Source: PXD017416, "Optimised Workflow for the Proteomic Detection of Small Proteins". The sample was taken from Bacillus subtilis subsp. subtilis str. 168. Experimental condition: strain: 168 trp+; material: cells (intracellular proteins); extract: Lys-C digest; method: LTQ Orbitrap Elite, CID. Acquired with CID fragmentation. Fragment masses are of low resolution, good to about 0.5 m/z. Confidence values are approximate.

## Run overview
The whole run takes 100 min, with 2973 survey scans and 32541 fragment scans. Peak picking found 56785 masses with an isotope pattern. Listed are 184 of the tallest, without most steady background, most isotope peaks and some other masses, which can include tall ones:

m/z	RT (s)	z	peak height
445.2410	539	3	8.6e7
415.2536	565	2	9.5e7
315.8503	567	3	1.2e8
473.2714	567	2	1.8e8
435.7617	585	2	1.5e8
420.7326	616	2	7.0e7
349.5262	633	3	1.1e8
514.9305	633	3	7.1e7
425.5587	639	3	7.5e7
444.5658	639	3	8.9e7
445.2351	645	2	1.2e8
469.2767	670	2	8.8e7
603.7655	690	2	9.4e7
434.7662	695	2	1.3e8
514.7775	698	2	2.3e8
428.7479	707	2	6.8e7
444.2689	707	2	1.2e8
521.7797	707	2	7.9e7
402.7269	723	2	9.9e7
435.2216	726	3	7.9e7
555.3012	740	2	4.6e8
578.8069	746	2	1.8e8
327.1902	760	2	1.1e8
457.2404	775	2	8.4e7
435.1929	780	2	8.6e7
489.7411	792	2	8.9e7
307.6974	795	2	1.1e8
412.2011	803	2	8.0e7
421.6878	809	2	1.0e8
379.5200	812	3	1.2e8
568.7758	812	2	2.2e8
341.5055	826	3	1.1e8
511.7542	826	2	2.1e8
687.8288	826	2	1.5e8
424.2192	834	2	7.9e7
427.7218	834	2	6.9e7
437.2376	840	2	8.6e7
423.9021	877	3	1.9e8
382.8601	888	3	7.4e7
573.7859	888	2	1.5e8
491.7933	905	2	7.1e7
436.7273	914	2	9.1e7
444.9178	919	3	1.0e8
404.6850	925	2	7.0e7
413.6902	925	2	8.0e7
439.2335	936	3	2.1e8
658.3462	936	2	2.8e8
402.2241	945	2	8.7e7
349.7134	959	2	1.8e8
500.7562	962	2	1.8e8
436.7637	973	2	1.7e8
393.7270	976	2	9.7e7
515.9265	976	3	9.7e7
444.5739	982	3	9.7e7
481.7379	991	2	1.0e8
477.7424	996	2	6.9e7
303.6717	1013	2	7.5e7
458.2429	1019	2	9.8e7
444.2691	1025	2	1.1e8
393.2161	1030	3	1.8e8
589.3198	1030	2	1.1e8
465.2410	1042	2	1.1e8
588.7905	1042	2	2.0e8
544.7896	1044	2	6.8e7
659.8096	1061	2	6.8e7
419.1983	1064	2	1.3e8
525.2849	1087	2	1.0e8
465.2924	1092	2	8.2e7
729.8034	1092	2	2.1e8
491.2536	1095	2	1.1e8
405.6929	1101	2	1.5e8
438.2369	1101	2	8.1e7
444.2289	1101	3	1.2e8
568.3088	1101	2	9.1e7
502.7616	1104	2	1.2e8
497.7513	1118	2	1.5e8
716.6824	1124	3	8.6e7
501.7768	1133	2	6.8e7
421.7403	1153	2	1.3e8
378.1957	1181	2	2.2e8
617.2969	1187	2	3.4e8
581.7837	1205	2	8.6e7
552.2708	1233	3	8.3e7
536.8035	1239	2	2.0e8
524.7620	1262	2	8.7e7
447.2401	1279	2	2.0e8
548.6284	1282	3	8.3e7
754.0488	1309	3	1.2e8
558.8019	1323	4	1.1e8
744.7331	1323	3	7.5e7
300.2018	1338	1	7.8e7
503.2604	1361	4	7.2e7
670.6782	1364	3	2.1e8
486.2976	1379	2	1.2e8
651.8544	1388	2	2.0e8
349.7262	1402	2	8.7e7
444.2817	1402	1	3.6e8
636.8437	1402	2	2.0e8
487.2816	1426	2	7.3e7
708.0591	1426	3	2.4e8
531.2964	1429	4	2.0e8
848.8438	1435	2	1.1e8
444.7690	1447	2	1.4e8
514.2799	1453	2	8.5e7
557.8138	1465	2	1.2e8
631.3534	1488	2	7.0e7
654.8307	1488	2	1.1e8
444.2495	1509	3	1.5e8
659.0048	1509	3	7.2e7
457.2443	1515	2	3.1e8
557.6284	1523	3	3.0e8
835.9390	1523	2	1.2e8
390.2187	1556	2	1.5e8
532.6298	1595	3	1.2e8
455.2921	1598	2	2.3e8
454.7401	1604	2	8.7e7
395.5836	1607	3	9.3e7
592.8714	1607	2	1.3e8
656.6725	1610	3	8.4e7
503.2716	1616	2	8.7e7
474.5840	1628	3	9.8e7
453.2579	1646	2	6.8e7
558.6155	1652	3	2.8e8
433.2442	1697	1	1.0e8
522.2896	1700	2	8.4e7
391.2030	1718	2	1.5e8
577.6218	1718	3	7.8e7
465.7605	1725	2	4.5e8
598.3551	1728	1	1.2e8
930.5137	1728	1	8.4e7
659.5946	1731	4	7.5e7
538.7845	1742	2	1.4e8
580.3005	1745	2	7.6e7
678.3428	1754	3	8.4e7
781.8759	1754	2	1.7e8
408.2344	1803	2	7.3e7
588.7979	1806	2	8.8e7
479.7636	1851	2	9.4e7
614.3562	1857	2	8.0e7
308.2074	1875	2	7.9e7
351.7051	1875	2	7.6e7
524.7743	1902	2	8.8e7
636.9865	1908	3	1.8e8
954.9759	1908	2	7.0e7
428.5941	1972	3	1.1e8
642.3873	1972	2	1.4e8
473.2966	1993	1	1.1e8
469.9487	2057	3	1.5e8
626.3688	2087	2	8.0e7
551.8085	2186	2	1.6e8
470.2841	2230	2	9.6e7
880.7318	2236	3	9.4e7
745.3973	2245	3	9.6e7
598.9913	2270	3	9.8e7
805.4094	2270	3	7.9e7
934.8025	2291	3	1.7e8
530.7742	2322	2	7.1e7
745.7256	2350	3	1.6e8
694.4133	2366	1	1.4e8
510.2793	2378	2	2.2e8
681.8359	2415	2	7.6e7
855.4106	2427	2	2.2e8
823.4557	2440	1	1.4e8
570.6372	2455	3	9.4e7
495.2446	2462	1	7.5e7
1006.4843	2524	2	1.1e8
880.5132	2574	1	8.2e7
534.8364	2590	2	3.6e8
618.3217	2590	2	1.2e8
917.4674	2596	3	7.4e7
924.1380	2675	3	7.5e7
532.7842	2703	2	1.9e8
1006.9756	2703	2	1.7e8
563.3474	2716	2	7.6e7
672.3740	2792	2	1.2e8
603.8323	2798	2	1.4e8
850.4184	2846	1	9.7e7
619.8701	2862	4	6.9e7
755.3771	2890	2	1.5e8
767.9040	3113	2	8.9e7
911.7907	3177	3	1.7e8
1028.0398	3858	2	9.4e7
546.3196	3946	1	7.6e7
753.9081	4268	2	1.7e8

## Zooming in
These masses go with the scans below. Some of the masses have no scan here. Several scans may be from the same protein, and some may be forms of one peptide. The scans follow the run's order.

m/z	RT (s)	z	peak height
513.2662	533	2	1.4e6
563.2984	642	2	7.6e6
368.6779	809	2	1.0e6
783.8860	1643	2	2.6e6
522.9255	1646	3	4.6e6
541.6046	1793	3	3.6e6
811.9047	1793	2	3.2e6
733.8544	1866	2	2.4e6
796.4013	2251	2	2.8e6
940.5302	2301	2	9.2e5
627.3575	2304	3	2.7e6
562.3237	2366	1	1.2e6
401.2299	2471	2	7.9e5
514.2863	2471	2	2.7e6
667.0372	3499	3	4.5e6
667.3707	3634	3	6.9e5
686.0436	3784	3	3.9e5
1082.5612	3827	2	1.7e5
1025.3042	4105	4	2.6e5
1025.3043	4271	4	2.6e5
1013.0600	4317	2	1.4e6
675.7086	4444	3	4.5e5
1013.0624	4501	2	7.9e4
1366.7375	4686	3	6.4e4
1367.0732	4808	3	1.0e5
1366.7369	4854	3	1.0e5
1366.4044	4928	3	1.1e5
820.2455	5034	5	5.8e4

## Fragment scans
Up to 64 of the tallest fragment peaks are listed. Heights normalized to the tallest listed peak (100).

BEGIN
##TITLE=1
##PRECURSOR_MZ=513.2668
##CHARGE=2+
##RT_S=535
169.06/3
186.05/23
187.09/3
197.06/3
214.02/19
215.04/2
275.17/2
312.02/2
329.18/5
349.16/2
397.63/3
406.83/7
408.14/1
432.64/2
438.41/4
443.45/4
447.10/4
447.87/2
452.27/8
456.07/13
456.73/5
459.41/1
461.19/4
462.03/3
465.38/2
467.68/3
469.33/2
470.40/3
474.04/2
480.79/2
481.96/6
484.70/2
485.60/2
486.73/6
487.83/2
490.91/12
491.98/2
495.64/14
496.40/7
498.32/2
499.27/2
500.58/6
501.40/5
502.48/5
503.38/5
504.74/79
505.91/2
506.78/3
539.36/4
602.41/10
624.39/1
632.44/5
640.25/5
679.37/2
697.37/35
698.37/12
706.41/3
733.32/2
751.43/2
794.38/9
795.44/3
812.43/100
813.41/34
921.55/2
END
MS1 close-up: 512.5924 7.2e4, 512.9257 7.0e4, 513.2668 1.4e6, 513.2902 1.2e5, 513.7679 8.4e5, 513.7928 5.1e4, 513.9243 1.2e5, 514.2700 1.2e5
Hits:
#1 NVDGTTYKK | 0.99
From: Uncharacterized protein YkzF (ykzF, O31697)
Ion assignments: 186.05 a2, 197.06 b2-NH3, 214.02 b2, 275.17 y2, 312.02 b3-NH3, 329.18 b3, 349.16 y6++, 406.83 y7++, 438.41 y3, 456.07 y8++, 539.36 y4, 640.25 y5, 697.37 y6, 698.37 y6 iso1, 794.38 y7-H2O, 812.43 y7, 813.41 y7 iso1

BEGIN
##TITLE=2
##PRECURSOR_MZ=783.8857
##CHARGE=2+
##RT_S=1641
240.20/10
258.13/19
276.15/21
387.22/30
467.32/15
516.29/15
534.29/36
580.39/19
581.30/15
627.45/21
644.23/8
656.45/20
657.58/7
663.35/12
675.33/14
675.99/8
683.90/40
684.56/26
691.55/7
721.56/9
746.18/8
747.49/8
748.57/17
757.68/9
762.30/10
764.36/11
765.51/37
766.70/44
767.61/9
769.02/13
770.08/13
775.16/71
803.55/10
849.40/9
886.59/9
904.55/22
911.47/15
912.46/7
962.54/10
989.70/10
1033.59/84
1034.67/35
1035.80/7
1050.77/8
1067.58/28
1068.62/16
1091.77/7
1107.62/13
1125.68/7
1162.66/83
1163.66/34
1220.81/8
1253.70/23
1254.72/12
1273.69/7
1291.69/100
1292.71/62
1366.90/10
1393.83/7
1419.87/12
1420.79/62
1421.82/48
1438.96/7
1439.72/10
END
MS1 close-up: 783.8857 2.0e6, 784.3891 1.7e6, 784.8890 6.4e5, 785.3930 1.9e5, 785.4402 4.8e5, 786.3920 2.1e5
Hits:
#1 SLIGERFTEEEQ[+0.9840]K | 0.99
From: Uncharacterized protein YkzF (ykzF, O31697)
Ion assignments: 258.13 y2-H2O, 276.15 y2, 387.22 y3-H2O, 516.29 y4-H2O, 534.29 y4, 627.45 y10++, 656.45 b6, 657.58 b6 iso1, 663.35 y5, 683.90 y11++, 764.36 y6, 775.16 precursor-H2O++, 803.55 b7, 886.59 b8-H2O, 904.55 b8, 911.47 y7, 912.46 y7 iso1, 1033.59 b9, 1034.67 b9 iso1, 1067.58 y8, 1068.62 y8 iso1, 1162.66 b10, 1163.66 b10 iso1, 1253.70 y10, 1254.72 y10 iso1, 1273.69 b11-H2O, 1291.69 b11, 1292.71 b11 iso1, 1420.79 b12, 1421.82 b12 iso1

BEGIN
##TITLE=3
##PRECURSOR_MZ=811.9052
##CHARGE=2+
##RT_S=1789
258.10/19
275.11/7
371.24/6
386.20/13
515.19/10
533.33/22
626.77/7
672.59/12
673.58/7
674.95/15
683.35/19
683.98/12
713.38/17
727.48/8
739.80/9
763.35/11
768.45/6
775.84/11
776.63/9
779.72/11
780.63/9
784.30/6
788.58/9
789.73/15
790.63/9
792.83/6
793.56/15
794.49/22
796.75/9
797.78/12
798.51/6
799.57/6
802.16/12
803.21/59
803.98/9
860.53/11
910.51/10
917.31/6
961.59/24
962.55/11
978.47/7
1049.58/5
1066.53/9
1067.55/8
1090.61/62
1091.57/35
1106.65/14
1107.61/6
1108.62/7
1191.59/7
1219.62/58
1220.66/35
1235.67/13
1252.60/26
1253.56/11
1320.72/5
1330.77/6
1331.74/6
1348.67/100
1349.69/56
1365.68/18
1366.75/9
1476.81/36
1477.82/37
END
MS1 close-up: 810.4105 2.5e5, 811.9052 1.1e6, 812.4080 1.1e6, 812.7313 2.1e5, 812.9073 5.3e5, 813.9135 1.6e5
Hits:
#1 [+57.0215]-SLIGERFTEEEQK | 0.75
From: Uncharacterized protein YkzF (ykzF, O31697), if the peptide is right
Ion assignments: 258.10 b2, 275.11 y2, 371.24 b3, 386.20 y3-H2O, 515.19 y4-H2O, 533.33 y4, 626.77 y10++, 683.35 y11++, 713.38 b6, 763.35 y6, 803.21 precursor-H2O++, 860.53 b7, 910.51 y7, 961.59 b8, 962.55 b8 iso1, 1049.58 y8-NH3, 1066.53 y8, 1067.55 y8 iso1, 1090.61 b9, 1091.57 b9 iso1, 1191.59 a10, 1219.62 b10, 1220.66 b10 iso1, 1235.67 y10-NH3, 1252.60 y10, 1253.56 y10 iso1, 1320.72 a11, 1330.77 b11-H2O, 1348.67 b11, 1349.69 b11 iso1, 1365.68 y11, 1366.75 y11 iso1, 1476.81 b12, 1477.82 b12 iso1

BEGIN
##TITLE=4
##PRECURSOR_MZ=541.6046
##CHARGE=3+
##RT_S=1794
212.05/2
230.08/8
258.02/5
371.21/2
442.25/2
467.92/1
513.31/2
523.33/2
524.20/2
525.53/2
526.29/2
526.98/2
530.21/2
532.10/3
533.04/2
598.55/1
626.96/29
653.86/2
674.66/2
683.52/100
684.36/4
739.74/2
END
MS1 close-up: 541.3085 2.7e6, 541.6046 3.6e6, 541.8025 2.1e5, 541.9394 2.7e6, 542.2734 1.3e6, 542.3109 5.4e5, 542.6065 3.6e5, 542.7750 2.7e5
Hits:
#1 [+57.0215]-SLIGERFTEEEQK | 0.80
From: Uncharacterized protein YkzF (ykzF, O31697), if the peptide is right
Ion assignments: 230.08 a2, 626.96 y10++, 683.52 y11++

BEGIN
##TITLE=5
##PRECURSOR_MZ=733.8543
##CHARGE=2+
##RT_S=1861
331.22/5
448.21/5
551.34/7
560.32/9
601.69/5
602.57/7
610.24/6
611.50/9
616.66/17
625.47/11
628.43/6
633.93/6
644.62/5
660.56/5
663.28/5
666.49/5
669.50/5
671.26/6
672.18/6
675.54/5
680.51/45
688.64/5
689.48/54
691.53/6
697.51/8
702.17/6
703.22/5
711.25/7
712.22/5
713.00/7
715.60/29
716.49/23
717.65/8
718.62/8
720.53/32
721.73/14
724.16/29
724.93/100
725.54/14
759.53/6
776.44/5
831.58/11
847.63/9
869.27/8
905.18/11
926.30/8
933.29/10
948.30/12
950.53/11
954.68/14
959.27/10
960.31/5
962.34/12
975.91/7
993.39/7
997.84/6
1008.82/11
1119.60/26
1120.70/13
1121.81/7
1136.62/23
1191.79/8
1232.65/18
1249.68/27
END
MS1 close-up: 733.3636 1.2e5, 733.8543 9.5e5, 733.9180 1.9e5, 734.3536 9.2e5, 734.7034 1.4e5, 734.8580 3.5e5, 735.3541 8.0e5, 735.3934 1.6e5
Hits:
#1 QFESQRSSWLQA | 0.99
From: 3-isopropylmalate dehydratase small subunit (leuD, P94568)
Ion assignments: 331.22 y3, 625.47 b10++, 680.51 b11-H2O++, 689.48 b11++, 691.53 y6, 724.93 precursor-H2O++, 759.53 b6-NH3, 776.44 b6, 847.63 y7, 950.53 b8, 1119.60 b9-NH3, 1120.70 b9-NH3 iso1, 1136.62 b9, 1191.79 y10, 1232.65 b10-NH3, 1249.68 b10

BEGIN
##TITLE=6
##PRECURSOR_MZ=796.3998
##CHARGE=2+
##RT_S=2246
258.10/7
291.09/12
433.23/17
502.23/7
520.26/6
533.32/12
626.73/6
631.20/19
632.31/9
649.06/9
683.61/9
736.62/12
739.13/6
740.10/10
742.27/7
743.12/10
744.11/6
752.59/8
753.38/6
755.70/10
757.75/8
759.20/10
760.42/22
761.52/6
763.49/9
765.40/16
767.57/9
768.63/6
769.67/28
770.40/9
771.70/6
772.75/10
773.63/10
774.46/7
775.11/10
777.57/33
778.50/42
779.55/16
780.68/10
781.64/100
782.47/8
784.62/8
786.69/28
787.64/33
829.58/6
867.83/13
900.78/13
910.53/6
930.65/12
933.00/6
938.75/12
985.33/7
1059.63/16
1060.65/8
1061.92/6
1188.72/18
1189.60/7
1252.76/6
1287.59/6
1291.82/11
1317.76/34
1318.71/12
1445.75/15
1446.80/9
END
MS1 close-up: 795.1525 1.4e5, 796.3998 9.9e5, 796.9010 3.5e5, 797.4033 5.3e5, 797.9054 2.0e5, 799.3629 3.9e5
Hits:
#1 [+26.0157]-SLIGERFTEEEQK | 0.85
From: Uncharacterized protein YkzF (ykzF, O31697)
Ion assignments: 533.32 y4, 683.61 y11++, 740.10 y12++, 763.49 y6, 787.64 precursor-H2O++, 829.58 b7, 910.53 y7, 930.65 b8, 1059.63 b9, 1060.65 b9 iso1, 1188.72 b10, 1189.60 b10 iso1, 1252.76 y10, 1317.76 b11, 1318.71 b11 iso1, 1445.75 b12, 1446.80 b12 iso1

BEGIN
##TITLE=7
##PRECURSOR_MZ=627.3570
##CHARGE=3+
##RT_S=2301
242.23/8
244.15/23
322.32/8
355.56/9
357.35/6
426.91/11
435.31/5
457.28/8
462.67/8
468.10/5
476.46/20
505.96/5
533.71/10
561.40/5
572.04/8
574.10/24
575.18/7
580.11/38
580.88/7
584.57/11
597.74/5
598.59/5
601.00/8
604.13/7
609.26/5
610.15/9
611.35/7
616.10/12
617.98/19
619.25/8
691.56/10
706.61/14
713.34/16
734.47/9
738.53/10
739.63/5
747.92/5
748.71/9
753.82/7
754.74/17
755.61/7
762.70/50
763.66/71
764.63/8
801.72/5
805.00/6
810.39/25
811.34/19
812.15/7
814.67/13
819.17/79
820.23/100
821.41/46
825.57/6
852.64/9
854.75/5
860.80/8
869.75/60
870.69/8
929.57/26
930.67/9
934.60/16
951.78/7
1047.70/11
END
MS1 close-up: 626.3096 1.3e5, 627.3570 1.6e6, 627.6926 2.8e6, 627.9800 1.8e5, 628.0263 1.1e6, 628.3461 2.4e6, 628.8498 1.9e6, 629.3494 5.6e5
Hits:
#1 AAVLNRINVDTDQIIPK | 0.99
From: 3-isopropylmalate dehydratase small subunit (leuD, P94568)
Ion assignments: 242.23 b3, 244.15 y2, 426.91 b8++, 476.46 b9++, 533.71 b10++, 572.04 y10++, 580.11 y15+++, 584.57 b11++, 598.59 y5, 706.61 y12++, 713.34 y6, 738.53 b7, 739.63 b7 iso1, 762.70 b14++, 763.66 y13++, 814.67 y7, 819.17 b15++, 820.23 y14++, 852.64 b8, 869.75 y15++, 929.57 y8, 930.67 y8 iso1, 951.78 b9

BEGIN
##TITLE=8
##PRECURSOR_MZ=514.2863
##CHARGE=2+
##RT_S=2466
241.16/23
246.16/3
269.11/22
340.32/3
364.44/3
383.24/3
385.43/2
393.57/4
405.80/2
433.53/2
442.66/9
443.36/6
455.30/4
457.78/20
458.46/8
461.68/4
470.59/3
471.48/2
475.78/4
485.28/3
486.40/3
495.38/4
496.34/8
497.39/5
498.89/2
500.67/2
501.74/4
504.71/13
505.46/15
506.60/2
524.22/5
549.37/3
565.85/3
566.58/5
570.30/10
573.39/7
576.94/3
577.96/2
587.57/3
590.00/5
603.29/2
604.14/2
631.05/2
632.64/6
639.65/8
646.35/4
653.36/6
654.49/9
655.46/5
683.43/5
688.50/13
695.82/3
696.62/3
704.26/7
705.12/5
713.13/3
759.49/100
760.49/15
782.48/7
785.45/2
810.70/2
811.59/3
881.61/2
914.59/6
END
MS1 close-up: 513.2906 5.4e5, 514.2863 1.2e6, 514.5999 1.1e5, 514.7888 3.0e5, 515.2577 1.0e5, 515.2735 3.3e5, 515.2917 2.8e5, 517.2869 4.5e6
Hits: no reliable match

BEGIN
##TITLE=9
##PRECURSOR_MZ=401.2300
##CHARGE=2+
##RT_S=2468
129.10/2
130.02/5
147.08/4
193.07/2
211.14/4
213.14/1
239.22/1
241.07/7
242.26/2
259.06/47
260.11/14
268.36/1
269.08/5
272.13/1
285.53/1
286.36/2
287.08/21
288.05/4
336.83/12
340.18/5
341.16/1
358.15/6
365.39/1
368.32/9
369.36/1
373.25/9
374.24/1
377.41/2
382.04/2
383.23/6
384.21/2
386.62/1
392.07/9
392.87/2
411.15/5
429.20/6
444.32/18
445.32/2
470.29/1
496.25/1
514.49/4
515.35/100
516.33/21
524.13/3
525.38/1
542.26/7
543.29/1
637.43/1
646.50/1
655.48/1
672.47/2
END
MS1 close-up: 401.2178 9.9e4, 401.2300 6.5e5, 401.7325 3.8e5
Hits:
#1 [+26.0157]-EMAAILK | 0.55
From: Large ribosomal subunit protein uL4 (rplD, P42921), if the peptide is right
Ion assignments: 130.02 y1-NH3, 147.08 y1, 259.06 a2, 269.08 b2-H2O, 287.08 b2, 340.18 b3-H2O, 358.15 b3, 373.25 y3, 374.24 y3 iso1, 392.07 precursor-H2O++, 411.15 b4-H2O, 429.20 b4, 444.32 y4, 445.32 y4 iso1, 515.35 y5, 516.33 y5 iso1, 542.26 b5, 543.29 b5 iso1

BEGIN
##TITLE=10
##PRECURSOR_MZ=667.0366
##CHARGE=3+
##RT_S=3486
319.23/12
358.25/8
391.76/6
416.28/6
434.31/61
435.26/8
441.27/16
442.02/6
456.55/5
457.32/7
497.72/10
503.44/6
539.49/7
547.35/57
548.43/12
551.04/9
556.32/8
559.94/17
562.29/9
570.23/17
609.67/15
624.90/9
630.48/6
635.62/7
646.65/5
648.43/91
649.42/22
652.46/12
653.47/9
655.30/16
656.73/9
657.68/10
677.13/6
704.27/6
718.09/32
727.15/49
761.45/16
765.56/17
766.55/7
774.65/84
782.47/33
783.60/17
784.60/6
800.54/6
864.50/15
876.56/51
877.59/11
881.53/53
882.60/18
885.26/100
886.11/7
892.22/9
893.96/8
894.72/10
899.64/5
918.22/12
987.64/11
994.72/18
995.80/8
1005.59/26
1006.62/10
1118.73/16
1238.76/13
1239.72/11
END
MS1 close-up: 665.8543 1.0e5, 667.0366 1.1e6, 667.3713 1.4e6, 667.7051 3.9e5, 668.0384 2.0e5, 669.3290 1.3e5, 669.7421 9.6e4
Hits:
#1 VIDNNIIVLEDLTLDTAK | 0.99
From: Large ribosomal subunit protein uL4 (rplD, P42921)
Ion assignments: 319.23 y3, 391.76 b7++, 416.28 y4-H2O, 434.31 y4, 435.26 y4 iso1, 503.44 y9++, 547.35 y5, 548.43 y5 iso1, 551.04 y10-H2O++, 556.32 b5, 559.94 y10++, 562.29 b10++, 609.67 y11++, 630.48 y6-H2O, 648.43 y6, 649.42 y6 iso1, 652.46 b6-NH3, 718.09 b13-H2O++, 727.15 b13++, 761.45 y7, 765.56 b7-NH3, 766.55 b7-NH3 iso1, 774.65 b14-H2O++, 782.47 b7, 864.50 b8-NH3, 876.56 y8, 877.59 y8 iso1, 881.53 b8, 882.60 b8 iso1, 885.26 y16-H2O++, 893.96 y16++, 918.22 b17-H2O++, 994.72 b9, 995.80 b9 iso1, 1005.59 y9, 1006.62 y9 iso1, 1118.73 y10, 1238.76 b11, 1239.72 b11 iso1

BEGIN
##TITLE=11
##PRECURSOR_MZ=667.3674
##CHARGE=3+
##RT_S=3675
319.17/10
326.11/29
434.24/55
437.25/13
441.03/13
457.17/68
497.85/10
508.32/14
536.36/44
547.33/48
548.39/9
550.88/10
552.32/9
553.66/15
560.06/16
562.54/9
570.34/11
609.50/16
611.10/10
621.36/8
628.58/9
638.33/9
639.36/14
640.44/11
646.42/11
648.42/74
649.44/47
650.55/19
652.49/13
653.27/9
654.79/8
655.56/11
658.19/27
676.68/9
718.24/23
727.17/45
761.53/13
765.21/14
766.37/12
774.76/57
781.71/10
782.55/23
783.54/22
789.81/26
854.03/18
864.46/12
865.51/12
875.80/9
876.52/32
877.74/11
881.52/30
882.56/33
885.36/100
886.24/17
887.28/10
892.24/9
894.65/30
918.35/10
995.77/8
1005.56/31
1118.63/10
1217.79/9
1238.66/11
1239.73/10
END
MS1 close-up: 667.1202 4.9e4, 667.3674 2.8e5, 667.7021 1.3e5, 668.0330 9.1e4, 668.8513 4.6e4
Compared with scan 10, this peptide measures about 0.99 Da heavier. The peaks in common include that scan's y5, y6, y7, y8, y9, y10, y10++ and y11++.
Hits:
#1 VIDN[+0.9840]NIIVLEDLTLDTAK | 0.50
#2 VIDNN[+0.9840]IIVLEDLTLDTAK | 0.45
From: Large ribosomal subunit protein uL4 (rplD, P42921)
Ion assignments for the leading candidate: 319.17 y3, 434.24 y4, 547.33 y5, 548.39 y5 iso1, 560.06 y10++, 609.50 y11++, 648.42 y6, 727.17 b13++, 761.53 y7, 865.51 b8-NH3, 876.52 y8, 882.56 b8, 892.24 b16++, 894.65 y16++, 995.77 b9, 1005.56 y9, 1118.63 y10, 1217.79 y11

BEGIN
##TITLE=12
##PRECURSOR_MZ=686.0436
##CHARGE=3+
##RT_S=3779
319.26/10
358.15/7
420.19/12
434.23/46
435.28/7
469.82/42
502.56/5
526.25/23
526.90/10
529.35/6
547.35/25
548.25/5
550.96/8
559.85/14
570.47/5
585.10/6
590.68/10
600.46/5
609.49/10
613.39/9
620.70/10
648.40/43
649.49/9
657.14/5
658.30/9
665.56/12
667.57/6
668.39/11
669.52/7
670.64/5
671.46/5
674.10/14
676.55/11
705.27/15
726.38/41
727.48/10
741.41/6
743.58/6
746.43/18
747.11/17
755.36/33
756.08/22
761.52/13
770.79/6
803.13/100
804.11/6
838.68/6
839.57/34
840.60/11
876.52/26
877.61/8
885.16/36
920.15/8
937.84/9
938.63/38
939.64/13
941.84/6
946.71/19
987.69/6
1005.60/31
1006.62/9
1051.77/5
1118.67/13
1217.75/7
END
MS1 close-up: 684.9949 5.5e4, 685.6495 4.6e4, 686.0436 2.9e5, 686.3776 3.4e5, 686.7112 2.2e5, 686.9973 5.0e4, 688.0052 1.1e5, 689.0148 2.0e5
Compared with scan 10, this peptide measures about 57.02 Da heavier. Shared peaks include that scan's y5, y6, y7, y8, y9, y10, y10++ and y11++. Moved by the same mass, divided by the ion's charge: that scan's b5 to 613.39, b7 to 839.57, b8 to 938.63, b9 to 1051.77, b13++ to 755.36.
Hits:
#1 [+57.0215]-VIDNNIIVLEDLTLDTAK | 0.50
#2 VID[+57.0215]NNIIVLEDLTLDTAK | 0.15
From: Large ribosomal subunit protein uL4 (rplD, P42921), if the peptide is right
Ion assignments for the leading candidate: 319.26 y3, 434.23 y4, 435.28 y4 iso1, 469.82 b8++, 526.25 b9++, 529.35 y5-H2O, 547.35 y5, 548.25 y5 iso1, 550.96 y10-H2O++, 559.85 y10++, 600.46 y11-H2O++, 609.49 y11++, 613.39 b5, 648.40 y6, 649.49 y6 iso1, 705.27 b12++, 726.38 b6, 727.48 b6 iso1, 743.58 y7-H2O, 746.43 b13-H2O++, 755.36 b13++, 761.52 y7, 803.13 b14-H2O++, 839.57 b7, 840.60 b7 iso1, 876.52 y8, 877.61 y8 iso1, 885.16 y16-H2O++, 920.15 b16++, 938.63 b8, 939.64 b8 iso1, 946.71 b17-H2O++, 1005.60 y9, 1006.62 y9 iso1, 1051.77 b9, 1118.67 y10, 1217.75 y11

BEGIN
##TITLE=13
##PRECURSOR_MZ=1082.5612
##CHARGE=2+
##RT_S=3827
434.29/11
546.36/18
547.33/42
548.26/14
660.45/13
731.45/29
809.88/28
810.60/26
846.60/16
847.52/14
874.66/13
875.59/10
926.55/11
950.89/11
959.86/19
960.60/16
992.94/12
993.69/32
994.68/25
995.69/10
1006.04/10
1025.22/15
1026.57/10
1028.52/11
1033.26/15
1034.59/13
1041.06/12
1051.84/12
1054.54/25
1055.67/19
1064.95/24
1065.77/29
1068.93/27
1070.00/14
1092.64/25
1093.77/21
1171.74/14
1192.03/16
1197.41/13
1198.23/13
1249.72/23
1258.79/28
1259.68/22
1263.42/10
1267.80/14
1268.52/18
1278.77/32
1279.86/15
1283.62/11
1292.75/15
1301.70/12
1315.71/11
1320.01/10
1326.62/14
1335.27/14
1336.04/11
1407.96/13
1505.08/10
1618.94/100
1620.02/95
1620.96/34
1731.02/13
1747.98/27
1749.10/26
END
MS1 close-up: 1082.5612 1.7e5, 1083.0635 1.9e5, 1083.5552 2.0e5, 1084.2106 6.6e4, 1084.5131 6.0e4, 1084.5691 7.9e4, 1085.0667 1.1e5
Hits:
#1 VFGIEPNESVVFDAILMQR | 0.99
From: Large ribosomal subunit protein uL4 (rplD, P42921)
Ion assignments: 434.29 y3, 546.36 b5, 547.33 y4, 548.26 y4 iso1, 660.45 y5, 731.45 y6, 846.60 y7, 874.66 y15++, 993.69 y8, 994.68 y8 iso1, 1033.26 y18++, 1054.54 b10-H2O, 1055.67 b10-H2O iso1, 1092.64 y9, 1093.77 y9 iso1, 1171.74 b11, 1278.77 y11, 1279.86 y11 iso1, 1301.70 b12-NH3, 1618.94 y14, 1620.02 y14 iso1, 1731.02 b16, 1747.98 y15, 1749.10 y15 iso1

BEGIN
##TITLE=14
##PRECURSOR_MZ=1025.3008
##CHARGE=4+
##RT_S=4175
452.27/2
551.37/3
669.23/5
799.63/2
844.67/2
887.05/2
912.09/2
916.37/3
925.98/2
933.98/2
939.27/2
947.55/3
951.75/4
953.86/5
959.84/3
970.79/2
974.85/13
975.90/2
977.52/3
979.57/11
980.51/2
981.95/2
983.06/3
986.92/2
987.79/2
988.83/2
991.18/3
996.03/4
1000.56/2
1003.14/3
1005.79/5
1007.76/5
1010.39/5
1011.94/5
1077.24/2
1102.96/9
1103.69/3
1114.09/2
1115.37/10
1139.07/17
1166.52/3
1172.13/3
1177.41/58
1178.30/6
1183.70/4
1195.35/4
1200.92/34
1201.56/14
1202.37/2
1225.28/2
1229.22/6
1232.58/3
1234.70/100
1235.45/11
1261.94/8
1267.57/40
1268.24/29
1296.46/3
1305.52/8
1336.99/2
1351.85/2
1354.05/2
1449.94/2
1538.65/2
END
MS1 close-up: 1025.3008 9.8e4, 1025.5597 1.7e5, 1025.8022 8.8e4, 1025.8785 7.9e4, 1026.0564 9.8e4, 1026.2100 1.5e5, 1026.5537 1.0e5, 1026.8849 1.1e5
Hits:
#1 ALIVTADANEAVALSARNIPGVTVVEAN[+0.9840]GINVLDVVNHEK with an M+1 precursor | 0.45
#2 ALIVTADANEAVALSARNIPGVTVVEAN[+0.9840]GIN[+0.9840]VLDVVNHEK | 0.15
#3 ALIVTADANEAVALSARNIPGVTVVEAN[+0.9840]GINVLDVVN[+0.9840]HEK | 0.10
From: Large ribosomal subunit protein uL4 (rplD, P42921), if the peptide is right
Ion assignments for the leading candidate: 551.37 b6-H2O, 996.03 b20++, 1102.96 y21++, 1115.37 y32+++ or b23-H2O++, 1139.07 y33+++, 1166.52 y10, 1177.41 y34+++, 1200.92 y35+++, 1234.70 y36+++, 1267.57 y37+++

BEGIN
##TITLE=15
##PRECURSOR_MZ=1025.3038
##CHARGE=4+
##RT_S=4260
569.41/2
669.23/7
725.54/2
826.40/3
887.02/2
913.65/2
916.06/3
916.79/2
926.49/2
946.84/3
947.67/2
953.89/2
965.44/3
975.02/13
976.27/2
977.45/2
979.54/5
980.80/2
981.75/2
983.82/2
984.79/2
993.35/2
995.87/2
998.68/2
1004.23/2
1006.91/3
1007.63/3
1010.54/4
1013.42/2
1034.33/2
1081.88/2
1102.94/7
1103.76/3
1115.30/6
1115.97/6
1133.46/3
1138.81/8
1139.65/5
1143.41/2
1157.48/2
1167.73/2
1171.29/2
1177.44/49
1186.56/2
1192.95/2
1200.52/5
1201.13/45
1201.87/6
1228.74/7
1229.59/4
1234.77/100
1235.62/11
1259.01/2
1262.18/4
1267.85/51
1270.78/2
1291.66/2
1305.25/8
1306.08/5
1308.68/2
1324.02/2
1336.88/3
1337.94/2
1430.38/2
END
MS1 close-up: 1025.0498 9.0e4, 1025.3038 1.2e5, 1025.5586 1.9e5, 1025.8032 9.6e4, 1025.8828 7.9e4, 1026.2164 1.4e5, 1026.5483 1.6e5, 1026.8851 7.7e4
Hits:
#1 ALIVTADANEAVALSARNIPGVTVVEAN[+0.9840]GINVLDVVNHEK with an M+1 precursor | 0.70
#2 ALIVTADANEAVALSARNIPGVTVVEAN[+0.9840]GIN[+0.9840]VLDVVNHEK | 0.10
From: Large ribosomal subunit protein uL4 (rplD, P42921), if the peptide is right
Ion assignments for the leading candidate: 569.41 b6, 826.40 y15++, 1138.81 y33+++, 1177.44 y34+++, 1234.77 y36+++, 1305.25 y38+++

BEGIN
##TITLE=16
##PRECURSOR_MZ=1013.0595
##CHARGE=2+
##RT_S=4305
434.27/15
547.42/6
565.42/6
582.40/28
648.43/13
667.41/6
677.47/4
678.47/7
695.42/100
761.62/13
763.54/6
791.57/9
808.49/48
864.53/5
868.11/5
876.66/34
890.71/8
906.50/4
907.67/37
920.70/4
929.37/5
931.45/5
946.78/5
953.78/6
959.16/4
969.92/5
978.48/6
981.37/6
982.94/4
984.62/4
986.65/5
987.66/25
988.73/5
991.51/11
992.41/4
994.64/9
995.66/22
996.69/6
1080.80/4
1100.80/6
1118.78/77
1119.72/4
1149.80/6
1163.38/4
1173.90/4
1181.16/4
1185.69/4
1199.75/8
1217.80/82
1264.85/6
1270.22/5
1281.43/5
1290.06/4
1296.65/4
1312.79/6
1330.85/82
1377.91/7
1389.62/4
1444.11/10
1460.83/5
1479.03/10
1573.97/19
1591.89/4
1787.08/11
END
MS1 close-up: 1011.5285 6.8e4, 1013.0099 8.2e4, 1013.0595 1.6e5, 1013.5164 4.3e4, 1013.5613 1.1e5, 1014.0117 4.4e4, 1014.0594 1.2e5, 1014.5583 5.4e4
Relative to scan 10, this peptide measures about 26.02 Da heavier. Recurring here: scan 10's y4, y5, y6, y7, y8 and y10. Moved by the same mass: scan 10's b5 to 582.40, b7 to 808.49, b8 to 907.67, b11 to 1264.85.
Hits:
#1 [+26.0157]-VIDNNIIVLEDLTLDTAK | 0.80
From: Large ribosomal subunit protein uL4 (rplD, P42921), if the peptide is right
Ion assignments: 434.27 y4, 547.42 y5, 565.42 b5-NH3, 582.40 b5, 648.43 y6, 667.41 a6, 677.47 b6-H2O, 678.47 b6-NH3, 695.42 b6, 761.62 y7, 791.57 b7-NH3, 808.49 b7, 876.66 y8, 890.71 b8-NH3, 907.67 b8, 987.66 y9-H2O, 1100.80 y10-H2O, 1118.78 y10, 1119.72 y10 iso1, 1149.80 b10, 1199.75 y11-H2O, 1217.80 y11, 1264.85 b11, 1312.79 y12-H2O, 1330.85 y12, 1377.91 b12, 1444.11 y13, 1460.83 b13-H2O, 1479.03 b13, 1573.97 b14-H2O, 1591.89 b14, 1787.08 y16

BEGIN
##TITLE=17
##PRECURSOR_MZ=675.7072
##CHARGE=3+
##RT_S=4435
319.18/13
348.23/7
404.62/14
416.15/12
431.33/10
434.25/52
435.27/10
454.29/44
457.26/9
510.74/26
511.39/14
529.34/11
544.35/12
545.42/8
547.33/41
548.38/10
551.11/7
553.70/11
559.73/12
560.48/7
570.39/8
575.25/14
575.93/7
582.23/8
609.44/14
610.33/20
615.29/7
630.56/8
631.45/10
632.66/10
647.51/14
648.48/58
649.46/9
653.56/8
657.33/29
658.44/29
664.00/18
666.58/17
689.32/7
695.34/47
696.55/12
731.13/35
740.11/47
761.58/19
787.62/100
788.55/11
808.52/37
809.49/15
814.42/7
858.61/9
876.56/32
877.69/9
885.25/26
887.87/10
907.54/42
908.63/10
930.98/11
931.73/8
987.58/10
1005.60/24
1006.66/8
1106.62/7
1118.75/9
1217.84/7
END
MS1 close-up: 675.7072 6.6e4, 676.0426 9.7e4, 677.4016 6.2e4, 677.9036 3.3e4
Compared with scan 10, the neutral mass is about 26.01 Da heavier. Recurring here: that scan's y5, y6, y7, y8, y9, y10, y10++ and y11++. Shifted by that mass, divided by the ion's charge: scan 10's b5 to 582.23, b7 to 808.52, b8 to 907.54, b10++ to 575.25, b13++ to 740.11.
Hits:
#1 [+26.0157]-VIDNNIIVLEDLTLDTAK | 0.80
From: Large ribosomal subunit protein uL4 (rplD, P42921), if the peptide is right
Ion assignments: 319.18 y3, 348.23 b6++, 434.25 y4, 435.27 y4 iso1, 454.29 b8++, 510.74 b9++, 529.34 y5-H2O, 547.33 y5, 548.38 y5 iso1, 559.73 y10++, 575.25 b10++, 582.23 b5, 609.44 y11++, 648.48 y6, 649.46 y6 iso1, 689.32 b12++, 695.34 b6, 731.13 b13-H2O++, 740.11 b13++, 761.58 y7, 787.62 b14-H2O++, 808.52 b7, 809.49 b7 iso1, 876.56 y8, 877.69 y8 iso1, 907.54 b8, 908.63 b8 iso1, 987.58 y9-H2O, 1005.60 y9, 1006.66 y9 iso1, 1118.75 y10, 1217.84 y11

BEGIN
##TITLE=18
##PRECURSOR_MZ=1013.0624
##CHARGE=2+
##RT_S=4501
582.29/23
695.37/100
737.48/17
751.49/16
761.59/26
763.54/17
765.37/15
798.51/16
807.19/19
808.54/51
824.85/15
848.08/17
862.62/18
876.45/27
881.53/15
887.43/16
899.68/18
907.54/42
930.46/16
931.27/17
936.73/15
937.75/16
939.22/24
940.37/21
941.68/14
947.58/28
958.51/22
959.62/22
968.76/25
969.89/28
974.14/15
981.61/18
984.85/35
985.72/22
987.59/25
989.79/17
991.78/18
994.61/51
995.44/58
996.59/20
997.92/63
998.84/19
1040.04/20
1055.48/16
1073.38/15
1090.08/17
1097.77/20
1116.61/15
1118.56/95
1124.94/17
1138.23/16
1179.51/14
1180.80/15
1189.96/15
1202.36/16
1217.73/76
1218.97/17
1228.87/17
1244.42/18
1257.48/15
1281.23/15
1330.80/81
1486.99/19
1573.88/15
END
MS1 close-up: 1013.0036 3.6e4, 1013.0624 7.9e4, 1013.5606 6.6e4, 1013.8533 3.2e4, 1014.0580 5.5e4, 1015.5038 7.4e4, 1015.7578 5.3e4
Hits:
#1 [+26.0157]-VIDNNIIVLEDLTLDTAK | 0.40
From: Large ribosomal subunit protein uL4 (rplD, P42921), if the peptide is right
Ion assignments: 582.29 b5, 695.37 b6, 761.59 y7, 808.54 b7, 876.45 y8, 907.54 b8, 1118.56 y10, 1217.73 y11, 1330.80 y12, 1573.88 b14-H2O

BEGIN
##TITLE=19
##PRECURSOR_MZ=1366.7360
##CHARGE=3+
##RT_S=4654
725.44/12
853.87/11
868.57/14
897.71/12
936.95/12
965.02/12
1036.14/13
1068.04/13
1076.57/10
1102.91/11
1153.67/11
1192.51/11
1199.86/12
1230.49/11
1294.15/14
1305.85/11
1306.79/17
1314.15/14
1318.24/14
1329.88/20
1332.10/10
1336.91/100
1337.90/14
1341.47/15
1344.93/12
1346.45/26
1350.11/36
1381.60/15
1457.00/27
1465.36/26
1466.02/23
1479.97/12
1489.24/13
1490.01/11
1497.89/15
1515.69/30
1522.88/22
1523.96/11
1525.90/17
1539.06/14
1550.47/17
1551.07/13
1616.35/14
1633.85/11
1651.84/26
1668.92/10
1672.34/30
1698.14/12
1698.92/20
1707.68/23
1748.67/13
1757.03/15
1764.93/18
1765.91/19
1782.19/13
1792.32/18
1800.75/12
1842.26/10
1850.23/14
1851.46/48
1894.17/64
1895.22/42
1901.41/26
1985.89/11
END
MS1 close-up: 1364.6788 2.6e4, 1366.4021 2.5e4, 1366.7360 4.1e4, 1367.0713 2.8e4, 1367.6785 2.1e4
Hits:
#1 ALIVTADAN[+0.9840]EAVALSARNIPGVTVVEAN[+0.9840]GINVLDVVNHEK | 0.50
#2 ALIVTADANEAVALSARN[+0.9840]IPGVTVVEAN[+0.9840]GINVLDVVNHEK | 0.20
#3 ALIVTADANEAVALSARNIPGVTVVEANGIN[+0.9840]VLDVVNHEK with an M+1 precursor | 0.05
#4 ALIVTADAN[+0.9840]EAVALSARNIPGVTVVEANGIN[+0.9840]VLDVVNHEK | 0.05
From: Large ribosomal subunit protein uL4 (rplD, P42921)
Ion assignments for the leading candidate: 725.44 y6, 1102.91 y21++, 1329.88 y25++, 1336.91 y12, 1337.90 y12 iso1, 1465.36 y28++, 1522.88 y14, 1550.47 y30++, 1633.85 y15-H2O, 1651.84 y15, 1672.34 y32++, 1782.19 b18, 1850.23 y17, 1851.46 y36++, 1901.41 y37++

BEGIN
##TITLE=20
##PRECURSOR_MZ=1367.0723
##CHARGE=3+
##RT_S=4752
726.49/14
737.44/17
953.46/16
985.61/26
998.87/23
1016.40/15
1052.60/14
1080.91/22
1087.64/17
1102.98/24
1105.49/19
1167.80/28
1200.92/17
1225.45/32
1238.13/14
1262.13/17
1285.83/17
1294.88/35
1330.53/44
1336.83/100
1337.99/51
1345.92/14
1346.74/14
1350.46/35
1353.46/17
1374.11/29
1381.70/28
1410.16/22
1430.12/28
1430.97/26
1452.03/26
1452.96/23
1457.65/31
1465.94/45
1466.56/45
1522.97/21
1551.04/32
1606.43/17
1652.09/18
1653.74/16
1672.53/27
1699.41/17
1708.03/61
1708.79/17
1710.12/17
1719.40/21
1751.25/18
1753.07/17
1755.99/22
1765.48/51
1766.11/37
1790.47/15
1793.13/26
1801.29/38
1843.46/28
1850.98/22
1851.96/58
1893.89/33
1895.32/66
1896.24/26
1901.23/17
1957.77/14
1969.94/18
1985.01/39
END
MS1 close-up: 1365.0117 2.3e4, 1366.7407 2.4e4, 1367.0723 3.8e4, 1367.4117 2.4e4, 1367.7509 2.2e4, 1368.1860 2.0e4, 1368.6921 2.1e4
Hits:
#1 ALIVTADANEAVALSARNIPGVTVVEAN[+0.9840]GINVLDVVNHEK with an M+2 precursor | 0.25
#2 ALIVTADANEAVALSARNIPGVTVVEANGIN[+0.9840]VLDVVNHEK with an M+2 precursor | 0.05
From: Large ribosomal subunit protein uL4 (rplD, P42921), if the peptide is right
Ion assignments for the leading candidate: 726.49 y13++, 737.44 b8-H2O, 953.46 y8, 1052.60 y9, 1102.98 y21++, 1200.92 y35+++, 1336.83 y12, 1337.99 y12 iso1, 1381.70 b28++, 1410.16 b29++, 1430.12 y27++, 1466.56 b30++, 1522.97 y14, 1755.99 y34-H2O++, 1843.46 b37++, 1850.98 y36++, 1893.89 b19

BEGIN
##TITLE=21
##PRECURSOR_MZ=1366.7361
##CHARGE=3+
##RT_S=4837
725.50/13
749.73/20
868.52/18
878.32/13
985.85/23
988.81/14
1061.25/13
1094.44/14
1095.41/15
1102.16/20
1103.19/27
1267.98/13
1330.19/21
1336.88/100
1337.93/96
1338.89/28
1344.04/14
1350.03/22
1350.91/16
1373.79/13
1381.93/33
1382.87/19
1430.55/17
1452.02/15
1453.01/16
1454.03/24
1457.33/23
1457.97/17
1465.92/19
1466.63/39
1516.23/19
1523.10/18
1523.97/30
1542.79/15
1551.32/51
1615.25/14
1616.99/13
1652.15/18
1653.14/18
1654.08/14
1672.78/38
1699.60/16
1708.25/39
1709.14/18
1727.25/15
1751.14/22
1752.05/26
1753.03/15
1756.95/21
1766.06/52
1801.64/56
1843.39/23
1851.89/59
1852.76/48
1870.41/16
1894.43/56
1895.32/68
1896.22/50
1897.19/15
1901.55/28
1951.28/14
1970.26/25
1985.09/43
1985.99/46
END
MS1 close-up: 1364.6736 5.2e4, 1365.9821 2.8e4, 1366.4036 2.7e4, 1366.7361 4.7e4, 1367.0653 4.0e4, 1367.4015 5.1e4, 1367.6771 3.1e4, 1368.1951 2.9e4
Hits:
#1 ALIVTADANEAVALSARN[+0.9840]IPGVTVVEAN[+0.9840]GINVLDVVNHEK | 0.45
#2 ALIVTADANEAVALSARNIPGVTVVEAN[+0.9840]GIN[+0.9840]VLDVVNHEK | 0.30
#3 ALIVTADANEAVALSARNIPGVTVVEAN[+0.9840]GINVLDVVN[+0.9840]HEK | 0.15
From: Large ribosomal subunit protein uL4 (rplD, P42921)
Ion assignments for the leading candidate: 725.50 y6, 1267.98 y37+++, 1330.19 y25++, 1336.88 y12, 1337.93 y12 iso1, 1373.79 y26++, 1381.93 b28++, 1430.55 y27++, 1457.97 b30-H2O++, 1465.92 y28++, 1466.63 b30++, 1523.97 b31++, 1551.32 y30++, 1615.25 y31++, 1672.78 y32++, 1708.25 y33++, 1751.14 y16, 1752.05 y16 iso1, 1843.39 b37++, 1851.89 y36++

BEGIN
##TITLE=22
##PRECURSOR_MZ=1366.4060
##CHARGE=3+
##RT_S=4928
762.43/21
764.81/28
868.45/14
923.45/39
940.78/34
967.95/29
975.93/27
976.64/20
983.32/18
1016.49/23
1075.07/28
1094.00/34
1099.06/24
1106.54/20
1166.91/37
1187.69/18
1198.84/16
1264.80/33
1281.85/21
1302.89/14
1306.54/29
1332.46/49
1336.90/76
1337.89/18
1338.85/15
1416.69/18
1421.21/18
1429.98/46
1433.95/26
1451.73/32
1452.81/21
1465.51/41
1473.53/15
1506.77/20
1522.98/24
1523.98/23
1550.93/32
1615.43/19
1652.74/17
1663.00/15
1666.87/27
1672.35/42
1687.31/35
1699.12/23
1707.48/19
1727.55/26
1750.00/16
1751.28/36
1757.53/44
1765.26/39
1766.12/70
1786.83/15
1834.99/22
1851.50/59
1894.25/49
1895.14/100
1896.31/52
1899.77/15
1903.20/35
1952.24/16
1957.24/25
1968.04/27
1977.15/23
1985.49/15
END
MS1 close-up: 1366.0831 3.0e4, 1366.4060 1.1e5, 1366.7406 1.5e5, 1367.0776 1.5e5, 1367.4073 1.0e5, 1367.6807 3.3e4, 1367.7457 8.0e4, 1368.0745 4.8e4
Hits:
#1 ALIVTADANEAVALSARNIPGVTVVEAN[+0.9840]GINVLDVVNHEK | 0.80
From: Large ribosomal subunit protein uL4 (rplD, P42921), if the peptide is right
Ion assignments: 1166.91 y10, 1336.90 y12, 1337.89 y12 iso1, 1429.98 y27++, 1433.95 y13-H2O, 1451.73 y13, 1452.81 y13 iso1, 1465.51 y28++, 1522.98 y14, 1523.98 y14 iso1, 1672.35 y32++, 1687.31 b34++, 1707.48 y33++, 1751.28 y16, 1765.26 y34++, 1894.25 b19, 1957.24 y38++

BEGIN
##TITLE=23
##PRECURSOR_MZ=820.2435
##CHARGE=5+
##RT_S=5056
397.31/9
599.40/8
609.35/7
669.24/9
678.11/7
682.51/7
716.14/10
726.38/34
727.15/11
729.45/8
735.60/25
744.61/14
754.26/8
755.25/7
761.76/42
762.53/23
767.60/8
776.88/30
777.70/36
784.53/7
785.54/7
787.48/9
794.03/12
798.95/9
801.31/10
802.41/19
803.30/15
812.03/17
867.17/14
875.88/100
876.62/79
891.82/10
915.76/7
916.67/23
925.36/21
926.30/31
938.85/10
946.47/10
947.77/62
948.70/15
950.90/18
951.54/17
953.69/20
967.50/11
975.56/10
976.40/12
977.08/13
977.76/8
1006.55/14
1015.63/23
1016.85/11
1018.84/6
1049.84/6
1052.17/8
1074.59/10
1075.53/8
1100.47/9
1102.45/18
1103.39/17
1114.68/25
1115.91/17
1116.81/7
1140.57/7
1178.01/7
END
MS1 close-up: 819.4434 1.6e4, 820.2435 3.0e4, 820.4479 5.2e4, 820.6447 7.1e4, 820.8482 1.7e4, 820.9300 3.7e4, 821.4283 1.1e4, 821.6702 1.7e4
Hits:
#1 ALIVTADANEAVALSARNIPGVTVVEAN[+0.9840]GINVLDVVNHEK | 0.50
#2 ALIVTADANEAVALSARNIPGVTVVEANGIN[+0.9840]VLDVVNHEK | 0.15
#3 ALIVTADANEAVALSARNIPGVTVVEANGINVLDVVN[+0.9840]HEK | 0.05
From: Large ribosomal subunit protein uL4 (rplD, P42921), if the peptide is right
Ion assignments for the leading candidate: 397.31 b4, 609.35 y5-NH3, 726.38 y13++, 735.60 y21+++, 761.76 y14++, 875.88 y16++, 947.77 b19++, 953.69 y8 or y27+++, 1015.63 b21-H2O++, 1074.59 b22++, 1102.45 y21++, 1140.57 a12

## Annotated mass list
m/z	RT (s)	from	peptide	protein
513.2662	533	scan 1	NVDGTTYKK	ykzF
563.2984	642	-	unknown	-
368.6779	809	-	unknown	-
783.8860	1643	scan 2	SLIGERFTEEEQ[+0.9840]K	ykzF
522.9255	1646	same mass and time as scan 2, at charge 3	SLIGERFTEEEQ[+0.9840]K	ykzF
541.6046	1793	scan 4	[+57.0215]-SLIGERFTEEEQK (uncertain)	ykzF, if the peptide is right
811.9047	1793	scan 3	[+57.0215]-SLIGERFTEEEQK (uncertain)	ykzF, if the peptide is right
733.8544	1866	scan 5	QFESQRSSWLQA	leuD
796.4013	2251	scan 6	[+26.0157]-SLIGERFTEEEQK	ykzF
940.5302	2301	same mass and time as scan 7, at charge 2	AAVLNRINVDTDQIIPK	leuD
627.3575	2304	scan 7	AAVLNRINVDTDQIIPK	leuD
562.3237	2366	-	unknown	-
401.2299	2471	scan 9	[+26.0157]-EMAAILK (uncertain)	rplD, if the peptide is right
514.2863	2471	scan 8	unknown	-
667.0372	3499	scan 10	VIDNNIIVLEDLTLDTAK	rplD
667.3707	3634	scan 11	VIDN[+0.9840]NIIVLEDLTLDTAK (site uncertain)	rplD
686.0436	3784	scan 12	[+57.0215]-VIDNNIIVLEDLTLDTAK (uncertain)	rplD, if the peptide is right
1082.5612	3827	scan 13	VFGIEPNESVVFDAILMQR	rplD
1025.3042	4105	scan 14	ALIVTADANEAVALSARNIPGVTVVEAN[+0.9840]GINVLDVVNHEK with an M+1 precursor (only a guess)	rplD, if the peptide is right
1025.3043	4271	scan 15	ALIVTADANEAVALSARNIPGVTVVEAN[+0.9840]GINVLDVVNHEK with an M+1 precursor (uncertain)	rplD, if the peptide is right
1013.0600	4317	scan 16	[+26.0157]-VIDNNIIVLEDLTLDTAK (uncertain)	rplD, if the peptide is right
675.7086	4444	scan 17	[+26.0157]-VIDNNIIVLEDLTLDTAK (uncertain)	rplD, if the peptide is right
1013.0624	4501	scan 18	[+26.0157]-VIDNNIIVLEDLTLDTAK (only a guess)	rplD, if the peptide is right
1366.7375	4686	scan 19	ALIVTADAN[+0.9840]EAVALSARNIPGVTVVEAN[+0.9840]GINVLDVVNHEK (modification uncertain)	rplD
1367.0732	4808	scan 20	ALIVTADANEAVALSARNIPGVTVVEAN[+0.9840]GINVLDVVNHEK with an M+2 precursor (only a guess)	rplD, if the peptide is right
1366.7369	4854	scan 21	ALIVTADANEAVALSARN[+0.9840]IPGVTVVEAN[+0.9840]GINVLDVVNHEK (site uncertain)	rplD
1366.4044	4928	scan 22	ALIVTADANEAVALSARNIPGVTVVEAN[+0.9840]GINVLDVVNHEK (uncertain)	rplD, if the peptide is right
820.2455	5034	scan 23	ALIVTADANEAVALSARNIPGVTVVEAN[+0.9840]GINVLDVVNHEK (uncertain)	rplD, if the peptide is right

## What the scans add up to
- Scans 1, 2 and 6: 2 peptides of Uncharacterized protein YkzF (ykzF, O31697). These scans cover residues 4-16 and 45-53 of its 65 residues. Scans 3 and 4 may belong here too.
- Scans 5 and 7: 2 peptides of 3-isopropylmalate dehydratase small subunit (leuD, P94568). These scans cover residues 11-27 and 188-199 of its 199 residues.
- Scans 10, 11, 13, 19 and 21: 3 peptides of Large ribosomal subunit protein uL4 (rplD, P42921). These scans cover residues 23-41, 118-135 and 152-191 of its 207 residues. Scans 9, 12, 14, 15, 16, 17, 18, 20, 22 and 23 may belong here too.